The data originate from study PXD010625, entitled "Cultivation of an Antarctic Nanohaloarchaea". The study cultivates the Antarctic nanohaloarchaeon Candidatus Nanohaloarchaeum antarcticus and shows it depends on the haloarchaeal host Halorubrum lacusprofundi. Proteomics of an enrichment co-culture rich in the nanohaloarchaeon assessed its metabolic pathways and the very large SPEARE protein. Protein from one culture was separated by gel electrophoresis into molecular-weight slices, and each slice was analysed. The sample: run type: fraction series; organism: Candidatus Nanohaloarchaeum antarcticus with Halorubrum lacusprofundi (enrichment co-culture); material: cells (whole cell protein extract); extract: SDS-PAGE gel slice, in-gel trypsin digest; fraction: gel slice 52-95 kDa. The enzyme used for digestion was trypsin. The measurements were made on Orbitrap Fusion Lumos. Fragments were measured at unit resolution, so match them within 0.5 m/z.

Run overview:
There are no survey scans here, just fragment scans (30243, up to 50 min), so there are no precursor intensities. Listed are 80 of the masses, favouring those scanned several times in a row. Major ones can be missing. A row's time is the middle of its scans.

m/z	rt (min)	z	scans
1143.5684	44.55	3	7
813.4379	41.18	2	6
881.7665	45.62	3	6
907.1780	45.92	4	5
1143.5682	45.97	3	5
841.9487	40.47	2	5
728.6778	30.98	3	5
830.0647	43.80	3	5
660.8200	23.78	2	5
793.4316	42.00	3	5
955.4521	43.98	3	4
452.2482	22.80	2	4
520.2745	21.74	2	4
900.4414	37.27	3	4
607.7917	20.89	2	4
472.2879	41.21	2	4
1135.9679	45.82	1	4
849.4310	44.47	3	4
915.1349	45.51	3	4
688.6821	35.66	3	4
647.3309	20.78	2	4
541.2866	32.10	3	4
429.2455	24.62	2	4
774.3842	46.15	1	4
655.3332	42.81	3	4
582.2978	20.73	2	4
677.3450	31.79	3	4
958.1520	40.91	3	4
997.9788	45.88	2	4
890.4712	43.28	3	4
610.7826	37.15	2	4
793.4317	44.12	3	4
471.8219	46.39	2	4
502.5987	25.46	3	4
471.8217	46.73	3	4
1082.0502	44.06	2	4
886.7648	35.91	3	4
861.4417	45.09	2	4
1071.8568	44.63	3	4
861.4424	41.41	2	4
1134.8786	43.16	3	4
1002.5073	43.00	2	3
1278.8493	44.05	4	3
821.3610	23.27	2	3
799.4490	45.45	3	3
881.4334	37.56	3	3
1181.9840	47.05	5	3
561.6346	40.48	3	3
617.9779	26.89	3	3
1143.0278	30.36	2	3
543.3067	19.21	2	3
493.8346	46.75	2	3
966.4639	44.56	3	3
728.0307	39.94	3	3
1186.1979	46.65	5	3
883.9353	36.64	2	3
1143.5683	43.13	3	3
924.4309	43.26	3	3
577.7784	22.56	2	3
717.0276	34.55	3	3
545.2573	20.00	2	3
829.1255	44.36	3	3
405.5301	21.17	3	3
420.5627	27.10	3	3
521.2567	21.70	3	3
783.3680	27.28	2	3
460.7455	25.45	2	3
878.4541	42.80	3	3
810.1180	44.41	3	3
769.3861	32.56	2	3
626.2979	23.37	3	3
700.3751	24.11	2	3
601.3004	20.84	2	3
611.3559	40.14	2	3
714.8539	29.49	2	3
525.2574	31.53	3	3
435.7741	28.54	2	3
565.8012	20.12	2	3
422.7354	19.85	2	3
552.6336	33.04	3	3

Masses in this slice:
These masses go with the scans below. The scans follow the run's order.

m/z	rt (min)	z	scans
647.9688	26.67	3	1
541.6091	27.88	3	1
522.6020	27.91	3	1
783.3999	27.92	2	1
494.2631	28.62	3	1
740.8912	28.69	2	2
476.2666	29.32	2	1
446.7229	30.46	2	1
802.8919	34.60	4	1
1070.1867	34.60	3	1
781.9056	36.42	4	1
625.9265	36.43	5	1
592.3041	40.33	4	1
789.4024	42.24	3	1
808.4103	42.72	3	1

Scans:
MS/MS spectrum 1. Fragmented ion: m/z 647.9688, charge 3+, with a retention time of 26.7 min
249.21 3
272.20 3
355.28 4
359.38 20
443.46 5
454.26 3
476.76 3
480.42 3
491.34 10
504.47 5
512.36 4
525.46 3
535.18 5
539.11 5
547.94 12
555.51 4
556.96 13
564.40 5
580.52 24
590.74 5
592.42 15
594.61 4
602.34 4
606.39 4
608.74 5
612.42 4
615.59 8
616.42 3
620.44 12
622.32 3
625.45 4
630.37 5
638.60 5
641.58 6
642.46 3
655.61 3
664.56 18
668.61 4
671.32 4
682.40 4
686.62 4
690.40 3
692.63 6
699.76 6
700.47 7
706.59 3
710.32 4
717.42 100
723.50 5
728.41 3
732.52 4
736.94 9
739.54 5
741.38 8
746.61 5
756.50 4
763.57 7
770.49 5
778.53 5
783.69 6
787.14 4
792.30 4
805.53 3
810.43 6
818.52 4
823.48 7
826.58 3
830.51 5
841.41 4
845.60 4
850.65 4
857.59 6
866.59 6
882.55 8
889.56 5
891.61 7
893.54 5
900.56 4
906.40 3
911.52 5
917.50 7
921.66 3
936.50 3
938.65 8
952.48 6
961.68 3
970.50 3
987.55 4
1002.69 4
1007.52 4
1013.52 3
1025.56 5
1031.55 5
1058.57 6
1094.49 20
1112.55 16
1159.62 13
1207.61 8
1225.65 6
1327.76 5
What each peak is:
y4+: 491.34
y5+: 620.44
y6+: 717.42
y6++: 359.38
y7+: 830.51
y8+: 917.50
y9+: 1031.55
b3+: 272.20
b6+: 682.40
b7+: 810.43
b8+: 911.52
b9+: 1025.56
b10+: 1112.55
b10++: 556.96
b11+: 1225.65
y5-H2O+: 602.34
b10-H2O+: 1094.49
b10-H2O++: 547.94
b11-H2O+: 1207.61
Suggested sequence: AAELC(cam)HQTNSLPEVC(cam)GR
How sure: confident
Lower-ranked matches: none

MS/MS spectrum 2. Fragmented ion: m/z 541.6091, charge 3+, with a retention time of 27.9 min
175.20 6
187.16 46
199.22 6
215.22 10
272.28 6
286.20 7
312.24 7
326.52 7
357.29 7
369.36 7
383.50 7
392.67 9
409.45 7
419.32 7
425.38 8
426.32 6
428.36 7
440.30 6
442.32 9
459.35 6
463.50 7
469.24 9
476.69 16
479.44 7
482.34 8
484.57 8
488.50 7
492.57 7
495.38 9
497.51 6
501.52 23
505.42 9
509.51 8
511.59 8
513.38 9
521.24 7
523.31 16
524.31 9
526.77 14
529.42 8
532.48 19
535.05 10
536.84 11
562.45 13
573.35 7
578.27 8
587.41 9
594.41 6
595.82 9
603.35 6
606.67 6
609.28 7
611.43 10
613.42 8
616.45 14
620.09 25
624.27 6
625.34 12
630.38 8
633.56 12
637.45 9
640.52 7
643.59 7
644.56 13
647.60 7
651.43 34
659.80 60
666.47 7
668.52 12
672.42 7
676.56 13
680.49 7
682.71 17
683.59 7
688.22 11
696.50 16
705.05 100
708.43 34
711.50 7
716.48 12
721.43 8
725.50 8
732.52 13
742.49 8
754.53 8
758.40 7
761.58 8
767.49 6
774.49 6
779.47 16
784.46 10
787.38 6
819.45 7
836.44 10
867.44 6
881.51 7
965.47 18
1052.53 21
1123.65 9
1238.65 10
What each peak is:
y1+: 175.20
y2+: 312.24
y3+: 425.38
y4+: 611.43
y5+: 708.43
y6+: 836.44
y7+: 965.47
y8+: 1052.53
y8++: 526.77
y9+: 1123.65
y9++: 562.45
y10+: 1238.65
y10++: 620.09
y11++: 676.56
y12++: 705.05
y13++: 761.58
b2+: 215.22
b3+: 272.28
b8+: 787.38
y6-NH3+: 819.45
b5-H2O+: 482.34
a2+: 187.16
Suggested sequence: TIGLDASEQPE(cam)LHR
How sure: tentative
Lower-ranked matches: TIGLDASEQPELH(cam)R [doubtful]; TIGLDASE(cam)QPELHR [doubtful]
The fragments leave the site open.

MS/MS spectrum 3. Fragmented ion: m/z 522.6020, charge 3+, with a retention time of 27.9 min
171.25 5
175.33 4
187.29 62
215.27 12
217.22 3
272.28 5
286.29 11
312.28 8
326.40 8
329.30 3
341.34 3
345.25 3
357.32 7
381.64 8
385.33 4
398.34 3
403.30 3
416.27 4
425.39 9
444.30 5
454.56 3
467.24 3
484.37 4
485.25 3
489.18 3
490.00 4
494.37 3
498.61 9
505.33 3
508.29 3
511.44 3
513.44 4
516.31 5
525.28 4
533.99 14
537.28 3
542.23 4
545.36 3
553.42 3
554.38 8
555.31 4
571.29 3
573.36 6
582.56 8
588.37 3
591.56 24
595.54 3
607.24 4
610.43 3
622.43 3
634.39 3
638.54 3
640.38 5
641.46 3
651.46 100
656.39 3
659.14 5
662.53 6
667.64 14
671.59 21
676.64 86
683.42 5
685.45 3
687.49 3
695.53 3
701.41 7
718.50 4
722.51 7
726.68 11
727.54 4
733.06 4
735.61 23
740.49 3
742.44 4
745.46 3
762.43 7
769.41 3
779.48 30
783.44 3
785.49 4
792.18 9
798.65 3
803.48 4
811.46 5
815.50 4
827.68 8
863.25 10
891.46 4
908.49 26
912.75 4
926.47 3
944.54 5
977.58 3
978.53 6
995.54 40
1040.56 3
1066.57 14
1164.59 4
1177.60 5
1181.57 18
What each peak is:
y2+: 312.28
y3+: 425.39
y4+: 554.38
y5+: 651.46
y5++: 326.40
y6+: 779.48
y7+: 908.49
y8+: 995.54
y8++: 498.61
y9+: 1066.57
y9++: 533.99
y10+: 1181.57
y10++: 591.56
y12++: 676.64
y13++: 733.06
b2+: 215.27
b3+: 272.28
b4+: 385.33
b6++: 286.29
y5-NH3+: 634.39
y6-NH3+: 762.43
y10-H2O++: 582.56
y12-H2O++: 667.64
a2+: 187.29
Suggested sequence: TIGLDASEQPELHR
How sure: confident
Lower-ranked matches: none

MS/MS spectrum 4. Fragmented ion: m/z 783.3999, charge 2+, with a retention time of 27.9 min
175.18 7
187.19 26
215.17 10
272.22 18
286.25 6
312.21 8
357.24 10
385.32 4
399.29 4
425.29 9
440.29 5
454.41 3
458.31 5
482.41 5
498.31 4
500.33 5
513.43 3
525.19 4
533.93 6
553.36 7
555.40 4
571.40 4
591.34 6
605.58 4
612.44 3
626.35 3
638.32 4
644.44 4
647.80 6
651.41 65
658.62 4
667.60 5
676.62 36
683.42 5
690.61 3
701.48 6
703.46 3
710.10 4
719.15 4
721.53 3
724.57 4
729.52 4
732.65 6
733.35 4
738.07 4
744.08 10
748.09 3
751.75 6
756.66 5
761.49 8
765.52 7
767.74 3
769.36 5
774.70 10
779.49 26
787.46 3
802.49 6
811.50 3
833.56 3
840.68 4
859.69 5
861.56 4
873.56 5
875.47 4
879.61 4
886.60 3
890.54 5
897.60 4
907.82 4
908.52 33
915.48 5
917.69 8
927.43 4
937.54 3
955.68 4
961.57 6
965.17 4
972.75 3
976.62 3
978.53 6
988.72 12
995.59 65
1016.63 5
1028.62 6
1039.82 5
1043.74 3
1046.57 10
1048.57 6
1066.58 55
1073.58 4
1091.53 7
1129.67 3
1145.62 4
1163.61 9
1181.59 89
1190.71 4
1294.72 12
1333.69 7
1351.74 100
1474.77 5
Same neutral mass as scan 3, in a different charge state and at about the same time. Shared peaks include that scan's y5+, y6+, y7+, y8+, y9+, y10+, y10++ and y12++.
What each peak is:
y1+: 175.18
y2+: 312.21
y3+: 425.29
y5+: 651.41
y6+: 779.49
y7+: 908.52
y8+: 995.59
y9+: 1066.58
y10+: 1181.59
y10++: 591.34
y11+: 1294.72
y12+: 1351.74
y12++: 676.62
b2+: 215.17
b3+: 272.22
b4+: 385.32
b5+: 500.33
b6+: 571.40
b8+: 787.46
b9+: 915.48
y6-H2O+: 761.49
y7-H2O+: 890.54
y8-NH3+: 978.53
y9-H2O+: 1048.57
y10-H2O+: 1163.61
y12-H2O+: 1333.69
b5-H2O+: 482.41
b6-H2O+: 553.36
b8-H2O+: 769.36
a2+: 187.19
a4+: 357.24
precursor-H2O++: 774.70
Suggested sequence: TIGLDASEQPELHR
How sure: confident
Lower-ranked matches: none

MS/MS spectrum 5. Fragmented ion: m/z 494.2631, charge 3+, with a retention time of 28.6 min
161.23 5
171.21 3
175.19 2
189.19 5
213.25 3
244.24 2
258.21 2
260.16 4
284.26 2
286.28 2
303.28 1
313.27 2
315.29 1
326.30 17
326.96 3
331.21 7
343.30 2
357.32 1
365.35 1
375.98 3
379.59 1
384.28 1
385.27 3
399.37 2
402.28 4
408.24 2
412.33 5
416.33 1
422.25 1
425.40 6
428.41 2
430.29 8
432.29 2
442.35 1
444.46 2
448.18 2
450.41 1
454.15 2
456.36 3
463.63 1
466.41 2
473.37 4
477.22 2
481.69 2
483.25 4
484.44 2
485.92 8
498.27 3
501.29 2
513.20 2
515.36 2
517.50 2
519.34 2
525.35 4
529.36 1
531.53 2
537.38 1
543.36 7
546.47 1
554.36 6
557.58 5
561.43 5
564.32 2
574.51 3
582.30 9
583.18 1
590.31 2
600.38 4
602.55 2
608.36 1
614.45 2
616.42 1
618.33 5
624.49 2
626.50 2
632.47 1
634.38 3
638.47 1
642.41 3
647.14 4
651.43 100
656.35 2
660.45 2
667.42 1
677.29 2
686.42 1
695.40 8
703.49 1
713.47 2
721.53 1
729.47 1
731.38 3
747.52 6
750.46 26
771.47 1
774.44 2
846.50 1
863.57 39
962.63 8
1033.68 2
What each peak is:
y3+: 425.40
y3++: 213.25
y4+: 554.36
y5+: 651.43
y5++: 326.30
y6+: 750.46
y7+: 863.57
y8+: 962.63
y9++: 517.50
y12++: 647.14
b2+: 189.19
b5+: 448.18
b7+: 618.33
b8+: 731.38
y5-NH3+: 634.38
b2-H2O+: 171.21
b5-H2O+: 430.29
b6-H2O+: 501.29
a2+: 161.23
Suggested sequence: STSGDAVLVPEHLR
How sure: confident
Lower-ranked matches: none

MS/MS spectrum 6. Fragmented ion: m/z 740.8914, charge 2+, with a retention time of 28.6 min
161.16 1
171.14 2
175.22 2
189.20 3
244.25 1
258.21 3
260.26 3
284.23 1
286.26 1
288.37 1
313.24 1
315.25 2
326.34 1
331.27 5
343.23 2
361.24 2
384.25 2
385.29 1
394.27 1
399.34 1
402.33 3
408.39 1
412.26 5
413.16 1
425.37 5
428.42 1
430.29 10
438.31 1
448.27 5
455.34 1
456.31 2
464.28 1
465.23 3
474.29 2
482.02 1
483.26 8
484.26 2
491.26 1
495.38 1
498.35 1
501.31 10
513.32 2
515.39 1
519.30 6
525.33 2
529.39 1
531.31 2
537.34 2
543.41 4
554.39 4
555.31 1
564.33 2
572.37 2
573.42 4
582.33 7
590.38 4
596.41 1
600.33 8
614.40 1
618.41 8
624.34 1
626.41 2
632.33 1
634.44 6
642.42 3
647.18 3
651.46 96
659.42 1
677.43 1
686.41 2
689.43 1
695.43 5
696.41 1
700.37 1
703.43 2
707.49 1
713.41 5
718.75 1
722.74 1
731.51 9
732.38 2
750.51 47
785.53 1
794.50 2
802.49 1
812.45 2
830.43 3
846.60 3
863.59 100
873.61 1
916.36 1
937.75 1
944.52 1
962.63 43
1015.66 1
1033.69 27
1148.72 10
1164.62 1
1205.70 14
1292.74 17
The same neutral mass as scan 5, at another charge and at about the same time. Recurring here: that scan's b7+, b8+, y3+, y4+, y5+, y6+, y7+ and y8+.
What each peak is:
y3+: 425.37
y4+: 554.39
y5+: 651.46
y6+: 750.51
y7+: 863.59
y8+: 962.63
y9+: 1033.69
y10+: 1148.72
y11+: 1205.70
y12+: 1292.74
b2+: 189.20
b5+: 448.27
b6+: 519.30
b7+: 618.41
b8+: 731.51
b9+: 830.43
y5-NH3+: 634.44
y7-NH3+: 846.60
b3-H2O+: 258.21
b4-H2O+: 315.25
b5-H2O+: 430.29
b6-H2O+: 501.31
b7-H2O+: 600.33
b8-H2O+: 713.41
b9-H2O+: 812.45
a7+: 590.38
a8+: 703.43
y4+ isotope: 555.31
b8+ isotope: 732.38
Suggested sequence: STSGDAVLVPEHLR
How sure: confident
Lower-ranked matches: none

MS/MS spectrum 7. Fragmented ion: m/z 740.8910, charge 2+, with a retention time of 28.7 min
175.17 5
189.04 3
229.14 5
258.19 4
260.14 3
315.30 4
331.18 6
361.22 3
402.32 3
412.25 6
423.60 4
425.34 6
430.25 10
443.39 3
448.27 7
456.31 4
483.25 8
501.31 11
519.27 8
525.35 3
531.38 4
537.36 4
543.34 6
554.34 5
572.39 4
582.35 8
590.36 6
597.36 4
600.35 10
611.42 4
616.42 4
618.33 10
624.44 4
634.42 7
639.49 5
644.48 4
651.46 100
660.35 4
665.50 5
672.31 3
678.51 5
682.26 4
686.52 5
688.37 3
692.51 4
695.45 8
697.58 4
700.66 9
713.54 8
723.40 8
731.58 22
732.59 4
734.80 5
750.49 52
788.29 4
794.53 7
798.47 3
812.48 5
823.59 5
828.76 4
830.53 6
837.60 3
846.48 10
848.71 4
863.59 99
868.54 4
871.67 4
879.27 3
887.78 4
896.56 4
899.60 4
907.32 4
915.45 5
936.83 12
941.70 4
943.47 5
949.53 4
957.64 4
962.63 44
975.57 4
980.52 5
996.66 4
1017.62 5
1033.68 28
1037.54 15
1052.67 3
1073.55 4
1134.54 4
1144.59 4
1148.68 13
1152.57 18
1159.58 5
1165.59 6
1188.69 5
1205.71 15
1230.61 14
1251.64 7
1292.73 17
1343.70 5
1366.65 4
The same neutral mass as scan 5, at another charge and at about the same time. Recurring here: scan 5's b5+, b7+, y3+, y4+, y5+, y6+, y7+ and y8+.
What each peak is:
y1+: 175.17
y3+: 425.34
y4+: 554.34
y5+: 651.46
y6+: 750.49
y7+: 863.59
y8+: 962.63
y9+: 1033.68
y10+: 1148.68
y11+: 1205.71
y12+: 1292.73
b5+: 448.27
b6+: 519.27
b7+: 618.33
b9+: 830.53
y4-NH3+: 537.36
y5-NH3+: 634.42
y7-NH3+: 846.48
y11-NH3+: 1188.69
b3-H2O+: 258.19
b5-H2O+: 430.25
b6-H2O+: 501.31
b7-H2O+: 600.35
b8-H2O+: 713.54
b9-H2O+: 812.48
a7+: 590.36
Suggested sequence: STSGDAVLVPEHLR
How sure: confident
Lower-ranked matches: none

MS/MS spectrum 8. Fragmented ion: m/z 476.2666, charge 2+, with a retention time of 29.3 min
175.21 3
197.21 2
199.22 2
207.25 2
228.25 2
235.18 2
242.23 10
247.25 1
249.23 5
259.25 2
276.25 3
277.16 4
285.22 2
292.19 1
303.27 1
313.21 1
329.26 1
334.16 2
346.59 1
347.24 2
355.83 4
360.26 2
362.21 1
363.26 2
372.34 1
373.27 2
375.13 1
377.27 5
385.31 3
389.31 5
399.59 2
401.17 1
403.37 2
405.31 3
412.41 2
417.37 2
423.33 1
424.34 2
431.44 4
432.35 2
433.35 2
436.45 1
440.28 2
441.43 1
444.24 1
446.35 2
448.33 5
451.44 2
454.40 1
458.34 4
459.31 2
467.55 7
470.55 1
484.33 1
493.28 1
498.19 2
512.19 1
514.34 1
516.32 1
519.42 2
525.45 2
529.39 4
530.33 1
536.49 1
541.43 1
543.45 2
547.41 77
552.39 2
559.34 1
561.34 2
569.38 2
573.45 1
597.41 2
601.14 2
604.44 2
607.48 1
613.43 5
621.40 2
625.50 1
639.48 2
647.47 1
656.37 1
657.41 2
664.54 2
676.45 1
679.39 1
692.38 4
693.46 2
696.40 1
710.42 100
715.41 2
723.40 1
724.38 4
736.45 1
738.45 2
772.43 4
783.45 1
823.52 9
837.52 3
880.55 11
What each peak is:
y1+: 175.21
y2+: 276.25
y3+: 389.31
y5+: 547.41
y6+: 710.42
y6++: 355.83
y7+: 823.52
y7++: 412.41
y8+: 880.55
b3+: 242.23
b4+: 405.31
y2-NH3+: 259.25
y5-H2O+: 529.39
y6-H2O+: 692.38
a4+: 377.27
a5+: 448.33
Suggested sequence: AGLYASLTR
How sure: confident
Lower-ranked matches: none

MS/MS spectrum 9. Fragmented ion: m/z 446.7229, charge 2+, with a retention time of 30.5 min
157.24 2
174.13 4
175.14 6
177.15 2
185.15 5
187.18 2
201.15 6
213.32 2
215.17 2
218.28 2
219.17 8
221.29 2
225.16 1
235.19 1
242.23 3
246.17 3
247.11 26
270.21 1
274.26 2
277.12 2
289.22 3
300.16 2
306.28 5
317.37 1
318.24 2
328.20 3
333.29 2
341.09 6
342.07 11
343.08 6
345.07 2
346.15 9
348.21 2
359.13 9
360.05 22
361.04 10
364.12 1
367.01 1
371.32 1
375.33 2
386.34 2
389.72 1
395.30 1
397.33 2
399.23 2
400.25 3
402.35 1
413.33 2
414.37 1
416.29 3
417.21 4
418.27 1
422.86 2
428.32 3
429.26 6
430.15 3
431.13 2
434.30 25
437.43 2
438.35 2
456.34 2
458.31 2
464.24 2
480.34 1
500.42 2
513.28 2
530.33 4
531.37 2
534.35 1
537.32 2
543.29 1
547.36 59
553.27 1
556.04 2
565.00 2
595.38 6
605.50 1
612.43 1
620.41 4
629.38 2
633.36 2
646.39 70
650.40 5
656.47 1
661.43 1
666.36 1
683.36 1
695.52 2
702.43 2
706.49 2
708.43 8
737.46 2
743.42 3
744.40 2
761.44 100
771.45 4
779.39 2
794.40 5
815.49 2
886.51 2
What each peak is:
y1+: 175.14
y2+: 306.28
y3+: 434.30
y4+: 547.36
y5+: 646.39
y6+: 761.44
b2+: 247.11
b3+: 346.15
y1-H2O+: 157.24
y2-NH3+: 289.22
y3-H2O+: 416.29
y3-NH3+: 417.21
y4-NH3+: 530.33
y5-NH3+: 629.38
y6-H2O+: 743.42
b3-H2O+: 328.20
a2+: 219.17
a3+: 318.24
y3-NH3+ isotope: 418.27
y4-NH3+ isotope: 531.37
Suggested sequence: MDVLQMR
How sure: confident
Lower-ranked matches: none

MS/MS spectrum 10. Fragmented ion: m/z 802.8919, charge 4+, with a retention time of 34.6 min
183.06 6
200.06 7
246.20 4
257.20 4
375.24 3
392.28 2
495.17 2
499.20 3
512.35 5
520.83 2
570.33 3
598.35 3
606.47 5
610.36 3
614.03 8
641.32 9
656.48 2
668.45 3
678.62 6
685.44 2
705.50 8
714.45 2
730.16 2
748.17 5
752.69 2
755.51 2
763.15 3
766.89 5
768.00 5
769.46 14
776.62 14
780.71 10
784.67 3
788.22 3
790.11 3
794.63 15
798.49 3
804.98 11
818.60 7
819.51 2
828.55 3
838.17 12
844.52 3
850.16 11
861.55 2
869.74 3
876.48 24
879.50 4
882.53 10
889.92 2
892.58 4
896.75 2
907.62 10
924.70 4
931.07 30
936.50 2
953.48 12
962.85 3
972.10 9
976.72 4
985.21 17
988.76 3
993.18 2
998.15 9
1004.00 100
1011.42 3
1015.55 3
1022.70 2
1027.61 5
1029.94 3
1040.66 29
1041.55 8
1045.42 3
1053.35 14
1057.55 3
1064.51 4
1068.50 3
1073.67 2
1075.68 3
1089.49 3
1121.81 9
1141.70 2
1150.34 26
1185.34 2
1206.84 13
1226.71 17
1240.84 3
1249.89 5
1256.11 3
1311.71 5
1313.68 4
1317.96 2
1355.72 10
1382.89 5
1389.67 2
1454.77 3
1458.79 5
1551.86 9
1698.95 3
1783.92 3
What each peak is:
y2+: 246.20
y3+: 375.24
y4+: 512.35
y5+: 641.32
y6+: 769.46
y7+: 882.53
y8+: 953.48
y9+: 1040.66
y9++: 520.83
y10+: 1226.71
y11+: 1355.72
y12+: 1454.77
y13+: 1551.86
y13++: 776.62
y14+: 1698.95
y14++: 850.16
y15++: 907.62
y17++: 1053.35
y18++: 1121.81
y19++: 1150.34
y20++: 1206.84
y20+++: 804.98
y21++: 1256.11
y21+++: 838.17
y22++: 1313.68
y22+++: 876.48
y24+++: 985.21
y25+++: 1004.00
b2+: 200.06
b3+: 257.20
y8-NH3+: 936.50
a4+: 392.28
y9+ isotope: 1041.55
Suggested sequence: AQGYYDVLGHYKDFPVEWSALKEHEAR
How sure: confident
Lower-ranked matches: none

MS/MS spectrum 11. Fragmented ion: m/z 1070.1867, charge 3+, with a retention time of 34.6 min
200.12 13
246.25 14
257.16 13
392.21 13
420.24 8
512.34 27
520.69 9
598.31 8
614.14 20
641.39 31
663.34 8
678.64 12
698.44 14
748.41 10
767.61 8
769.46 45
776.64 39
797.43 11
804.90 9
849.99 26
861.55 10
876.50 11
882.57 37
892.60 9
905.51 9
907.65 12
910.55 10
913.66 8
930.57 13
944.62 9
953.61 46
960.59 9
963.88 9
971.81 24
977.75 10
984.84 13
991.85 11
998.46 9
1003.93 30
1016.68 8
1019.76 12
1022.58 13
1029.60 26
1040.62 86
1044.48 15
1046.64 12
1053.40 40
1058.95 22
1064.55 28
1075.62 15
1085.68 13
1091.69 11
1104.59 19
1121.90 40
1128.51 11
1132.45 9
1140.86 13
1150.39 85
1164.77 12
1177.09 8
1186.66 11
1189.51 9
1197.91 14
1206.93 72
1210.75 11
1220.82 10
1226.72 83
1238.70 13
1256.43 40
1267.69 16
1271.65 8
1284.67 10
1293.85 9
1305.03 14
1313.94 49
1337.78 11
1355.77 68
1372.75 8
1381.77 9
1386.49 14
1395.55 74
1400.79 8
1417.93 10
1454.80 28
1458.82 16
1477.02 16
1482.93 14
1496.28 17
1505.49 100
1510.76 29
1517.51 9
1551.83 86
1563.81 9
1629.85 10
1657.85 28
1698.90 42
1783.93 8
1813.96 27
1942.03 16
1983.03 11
Same neutral mass as scan 10, in a different charge state and at about the same time. Recurring here: scan 10's y15++, y17++, y18++, y19++, y20++, y21++, y22++ and y22+++.
What each peak is:
y2+: 246.25
y4+: 512.34
y5+: 641.39
y6+: 769.46
y7+: 882.57
y8+: 953.61
y9+: 1040.62
y10+: 1226.72
y11+: 1355.77
y11++: 678.64
y12+: 1454.80
y13+: 1551.83
y13++: 776.64
y14+: 1698.90
y14++: 849.99
y15+: 1813.96
y15++: 907.65
y16+: 1942.03
y16++: 971.81
y17++: 1053.40
y18++: 1121.90
y18+++: 748.41
y19++: 1150.39
y20++: 1206.93
y21++: 1256.43
y22++: 1313.94
y22+++: 876.50
y23++: 1395.55
y24++: 1477.02
y25++: 1505.49
b2+: 200.12
b3+: 257.16
b4+: 420.24
b7+: 797.43
b8+: 910.55
b10+: 1104.59
b11+: 1267.69
b13+: 1510.76
b14+: 1657.85
b17+: 1983.03
b19++: 1128.51
b21++: 1220.82
b22++: 1284.67
b24++: 1417.93
y9-H2O+: 1022.58
b6+ or b12++: 698.44
precursor-H2O+++: 1064.55
Suggested sequence: AQGYYDVLGHYKDFPVEWSALKEHEAR
How sure: confident
Lower-ranked matches: none

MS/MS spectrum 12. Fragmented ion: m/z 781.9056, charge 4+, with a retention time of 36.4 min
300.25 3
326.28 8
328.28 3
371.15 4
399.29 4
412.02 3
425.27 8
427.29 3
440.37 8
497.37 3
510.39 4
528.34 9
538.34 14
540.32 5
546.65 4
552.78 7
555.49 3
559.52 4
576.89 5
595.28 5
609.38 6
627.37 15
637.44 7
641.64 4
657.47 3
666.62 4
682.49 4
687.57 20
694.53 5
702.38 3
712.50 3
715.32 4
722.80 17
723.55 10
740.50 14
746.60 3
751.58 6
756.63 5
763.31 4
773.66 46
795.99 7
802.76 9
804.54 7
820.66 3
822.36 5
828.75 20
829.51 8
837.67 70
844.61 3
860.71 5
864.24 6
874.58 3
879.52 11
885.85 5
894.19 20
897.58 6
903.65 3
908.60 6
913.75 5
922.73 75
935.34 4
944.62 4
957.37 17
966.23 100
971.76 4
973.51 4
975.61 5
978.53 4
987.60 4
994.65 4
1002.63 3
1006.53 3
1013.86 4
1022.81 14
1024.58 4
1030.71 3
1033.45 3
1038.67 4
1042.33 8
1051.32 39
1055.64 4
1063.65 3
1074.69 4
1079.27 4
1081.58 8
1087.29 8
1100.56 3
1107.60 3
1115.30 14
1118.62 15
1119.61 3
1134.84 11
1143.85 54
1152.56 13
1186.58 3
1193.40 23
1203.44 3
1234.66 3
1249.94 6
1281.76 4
What each peak is:
y3+: 440.37
y4+: 555.49
y6+: 874.58
y8+: 1074.69
y11++: 687.57
y13++: 773.66
y14++: 837.67
y15++: 894.19
y16++: 922.73
y17++: 966.23
y18++: 1022.81
y19++: 1051.32
y21++: 1115.30
y22++: 1143.85
y23++: 1193.40
b3+: 300.25
b4+: 399.29
b5+: 528.34
b6+: 627.37
b7+: 740.50
b11+: 1024.58
b12+: 1081.58
b14+: 1281.76
y22-H2O++: 1134.84
b12-H2O+: 1063.65
Suggested sequence: SDPVEVIVGGAGLSGIQTAGEIAEYRDKHR
How sure: confident
Lower-ranked matches: none

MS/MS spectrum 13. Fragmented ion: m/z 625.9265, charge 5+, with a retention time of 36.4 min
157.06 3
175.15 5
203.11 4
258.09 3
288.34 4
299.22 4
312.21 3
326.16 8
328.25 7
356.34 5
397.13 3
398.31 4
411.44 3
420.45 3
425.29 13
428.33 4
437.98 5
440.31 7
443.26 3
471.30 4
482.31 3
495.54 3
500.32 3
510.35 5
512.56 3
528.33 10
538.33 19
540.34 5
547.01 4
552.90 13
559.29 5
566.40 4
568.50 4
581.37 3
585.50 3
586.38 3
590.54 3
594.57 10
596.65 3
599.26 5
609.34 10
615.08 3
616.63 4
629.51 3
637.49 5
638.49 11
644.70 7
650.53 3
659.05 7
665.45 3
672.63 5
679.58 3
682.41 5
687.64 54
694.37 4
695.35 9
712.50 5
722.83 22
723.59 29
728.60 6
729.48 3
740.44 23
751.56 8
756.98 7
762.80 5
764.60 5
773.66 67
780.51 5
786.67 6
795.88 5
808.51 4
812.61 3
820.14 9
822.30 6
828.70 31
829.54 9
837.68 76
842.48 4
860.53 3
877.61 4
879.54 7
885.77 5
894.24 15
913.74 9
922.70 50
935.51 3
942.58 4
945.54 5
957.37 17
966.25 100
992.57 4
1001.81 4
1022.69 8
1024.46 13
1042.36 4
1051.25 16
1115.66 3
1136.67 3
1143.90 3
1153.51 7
What each peak is:
y2+: 312.21
y3+: 440.31
y9++: 594.57
y11++: 687.64
y12++: 722.83
y13++: 773.66
y14++: 837.68
y15++: 894.24
y16++: 922.70
y17++: 966.25
y19++: 1051.25
b2+: 203.11
b5+: 528.33
b7+: 740.44
b11+: 1024.46
y16-H2O++: 913.74
b6-H2O+: 609.34
y17-H2O++ or y17-NH3++: 957.37
Suggested sequence: SDPVEVIVGGAGLSGIQTAGEIAEYRDKHR with an M+1 precursor
How sure: confident
Lower-ranked matches: none

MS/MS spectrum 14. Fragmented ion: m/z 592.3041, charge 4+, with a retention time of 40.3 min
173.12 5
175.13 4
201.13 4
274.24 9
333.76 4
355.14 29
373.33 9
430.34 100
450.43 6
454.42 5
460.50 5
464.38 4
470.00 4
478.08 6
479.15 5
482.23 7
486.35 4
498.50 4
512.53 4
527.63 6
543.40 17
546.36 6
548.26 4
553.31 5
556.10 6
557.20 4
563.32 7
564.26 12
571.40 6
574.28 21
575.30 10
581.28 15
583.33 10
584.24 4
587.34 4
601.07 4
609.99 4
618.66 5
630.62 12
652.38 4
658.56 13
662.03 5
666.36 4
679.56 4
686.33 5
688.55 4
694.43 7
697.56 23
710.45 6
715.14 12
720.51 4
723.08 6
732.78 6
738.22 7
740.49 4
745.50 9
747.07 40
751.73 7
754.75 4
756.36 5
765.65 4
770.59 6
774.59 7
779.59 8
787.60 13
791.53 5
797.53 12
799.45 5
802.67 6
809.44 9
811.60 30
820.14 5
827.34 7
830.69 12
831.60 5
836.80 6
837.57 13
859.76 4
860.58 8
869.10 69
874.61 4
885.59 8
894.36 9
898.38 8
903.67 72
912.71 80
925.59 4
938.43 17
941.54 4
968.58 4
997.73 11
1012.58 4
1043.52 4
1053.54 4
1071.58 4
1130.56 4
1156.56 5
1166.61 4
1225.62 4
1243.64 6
What each peak is:
y1+: 175.13
y2+: 274.24
y3+: 373.33
y4+: 430.34
y5+: 543.40
y6+: 630.62
y7+: 745.50
y8+: 874.61
b5+: 482.23
b6+: 581.28
b14++: 747.07
b15++: 811.60
b16++: 869.10
b17++: 912.71
b19++: 997.73
y3-H2O+: 355.14
b17-H2O++: 903.67
Suggested sequence: GGTEHVVDEVERAIEDSLGVVR
How sure: confident
Lower-ranked matches: none

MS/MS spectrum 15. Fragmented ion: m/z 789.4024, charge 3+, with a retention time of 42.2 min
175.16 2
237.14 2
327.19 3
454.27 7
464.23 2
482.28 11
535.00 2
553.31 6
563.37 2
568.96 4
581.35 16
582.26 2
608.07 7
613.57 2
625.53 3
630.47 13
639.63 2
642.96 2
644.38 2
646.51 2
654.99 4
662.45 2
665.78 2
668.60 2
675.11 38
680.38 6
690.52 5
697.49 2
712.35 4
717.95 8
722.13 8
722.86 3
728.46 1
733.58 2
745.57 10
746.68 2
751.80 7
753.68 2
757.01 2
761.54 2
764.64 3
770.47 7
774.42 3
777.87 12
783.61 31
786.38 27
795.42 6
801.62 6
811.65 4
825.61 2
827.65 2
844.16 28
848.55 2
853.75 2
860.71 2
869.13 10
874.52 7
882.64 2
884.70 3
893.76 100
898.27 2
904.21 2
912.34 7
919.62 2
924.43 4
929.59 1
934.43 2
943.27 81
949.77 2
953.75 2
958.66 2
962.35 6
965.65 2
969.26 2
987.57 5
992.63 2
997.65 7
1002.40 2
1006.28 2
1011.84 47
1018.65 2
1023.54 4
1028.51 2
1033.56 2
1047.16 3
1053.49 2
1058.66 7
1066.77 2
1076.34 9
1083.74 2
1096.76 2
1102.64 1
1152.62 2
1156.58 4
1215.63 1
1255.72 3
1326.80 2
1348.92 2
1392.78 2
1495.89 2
Same neutral mass as scan 14, in a different charge state, but 2 min later. Shared peaks include scan 14's b6+, b15++, b16++, b19++, y1+, y6+, y7+ and y8+.
What each peak is:
y1+: 175.16
y6+: 630.47
y7+: 745.57
y8+: 874.52
y9+: 987.57
y10+: 1058.66
y11++: 608.07
y13++: 722.13
y14++: 786.38
y15++: 844.16
y16++: 893.76
y17++: 943.27
y18++: 1011.84
y18+++: 675.11
y19++: 1076.34
b5+: 482.28
b6+: 581.35
b7+: 680.38
b8+: 795.42
b9+: 924.43
b10+: 1023.54
b11+: 1152.62
b12++: 654.99
b13++: 690.52
b15++: 811.65
b16++: 869.13
b18++: 969.26
b19++: 997.65
b20++: 1047.16
b21++: 1096.76
b4-H2O+: 327.19
b5-H2O+: 464.23
a6+: 553.31
y14-H2O++ or y14-NH3++: 777.87
precursor-H2O+++: 783.61
b6+ isotope: 582.26
y7+ isotope: 746.68
Suggested sequence: GGTEHVVDEVERAIEDSLGVVR
How sure: confident
Lower-ranked matches: none

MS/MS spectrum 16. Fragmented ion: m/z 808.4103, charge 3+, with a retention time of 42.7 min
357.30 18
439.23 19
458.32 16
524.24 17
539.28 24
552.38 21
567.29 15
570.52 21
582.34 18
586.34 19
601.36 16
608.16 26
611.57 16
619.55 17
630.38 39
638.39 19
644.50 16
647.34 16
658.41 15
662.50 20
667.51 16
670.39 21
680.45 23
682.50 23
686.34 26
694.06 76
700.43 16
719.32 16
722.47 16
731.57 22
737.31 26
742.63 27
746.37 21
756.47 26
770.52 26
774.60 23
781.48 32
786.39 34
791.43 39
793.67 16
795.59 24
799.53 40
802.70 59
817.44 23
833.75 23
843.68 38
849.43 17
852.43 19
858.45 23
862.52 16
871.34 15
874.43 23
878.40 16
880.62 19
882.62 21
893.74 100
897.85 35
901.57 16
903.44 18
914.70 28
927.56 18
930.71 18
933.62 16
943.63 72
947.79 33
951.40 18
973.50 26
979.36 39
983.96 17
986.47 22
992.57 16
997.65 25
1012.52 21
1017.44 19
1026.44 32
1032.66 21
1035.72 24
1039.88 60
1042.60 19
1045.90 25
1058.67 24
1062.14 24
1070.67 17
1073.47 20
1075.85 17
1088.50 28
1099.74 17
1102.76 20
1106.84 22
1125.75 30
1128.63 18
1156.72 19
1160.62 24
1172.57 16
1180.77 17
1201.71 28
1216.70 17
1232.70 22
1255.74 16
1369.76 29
Relative to scan 14, this peptide measures about 57.02 Da heavier. Recurring here: scan 14's y6+ and y8+. Shifted by that mass, divided by the ion's charge: that scan's b5+ to 539.28, b6+ to 638.39, b16++ to 897.85, b19++ to 1026.44.
What each peak is:
y6+: 630.38
y8+: 874.43
y10+: 1058.67
y11++: 608.16
y14++: 786.39
y15++: 843.68
y16++: 893.74
y18++: 1039.88
y18+++: 694.06
b5+: 539.28
b6+: 638.39
b7+: 737.31
b8+: 852.43
b16++: 897.85
b18++: 997.65
b19++: 1026.44
b20++: 1075.85
b7-H2O+ or b13++: 719.32
precursor-H2O+++: 802.70
Suggested sequence: GGTEH(cam)VVDEVERAIEDSLGVVR
How sure: leaning
Lower-ranked matches: (cam)-GGTEHVVDEVERAIEDSLGVVR [doubtful]
The fragments leave the site open.

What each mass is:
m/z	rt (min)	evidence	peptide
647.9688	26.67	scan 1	AAELC(cam)HQTNSLPEVC(cam)GR
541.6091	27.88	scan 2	TIGLDASEQPE(cam)LHR (only a guess)
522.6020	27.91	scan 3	TIGLDASEQPELHR
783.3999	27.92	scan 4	TIGLDASEQPELHR
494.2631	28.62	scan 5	STSGDAVLVPEHLR
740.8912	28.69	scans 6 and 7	STSGDAVLVPEHLR
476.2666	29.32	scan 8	AGLYASLTR
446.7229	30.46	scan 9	MDVLQMR
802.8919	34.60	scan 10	AQGYYDVLGHYKDFPVEWSALKEHEAR
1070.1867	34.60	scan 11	AQGYYDVLGHYKDFPVEWSALKEHEAR
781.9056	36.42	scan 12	SDPVEVIVGGAGLSGIQTAGEIAEYRDKHR
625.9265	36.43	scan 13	SDPVEVIVGGAGLSGIQTAGEIAEYRDKHR with an M+1 precursor
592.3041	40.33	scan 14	GGTEHVVDEVERAIEDSLGVVR
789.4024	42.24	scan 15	GGTEHVVDEVERAIEDSLGVVR
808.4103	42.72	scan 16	GGTEH(cam)VVDEVERAIEDSLGVVR (site uncertain)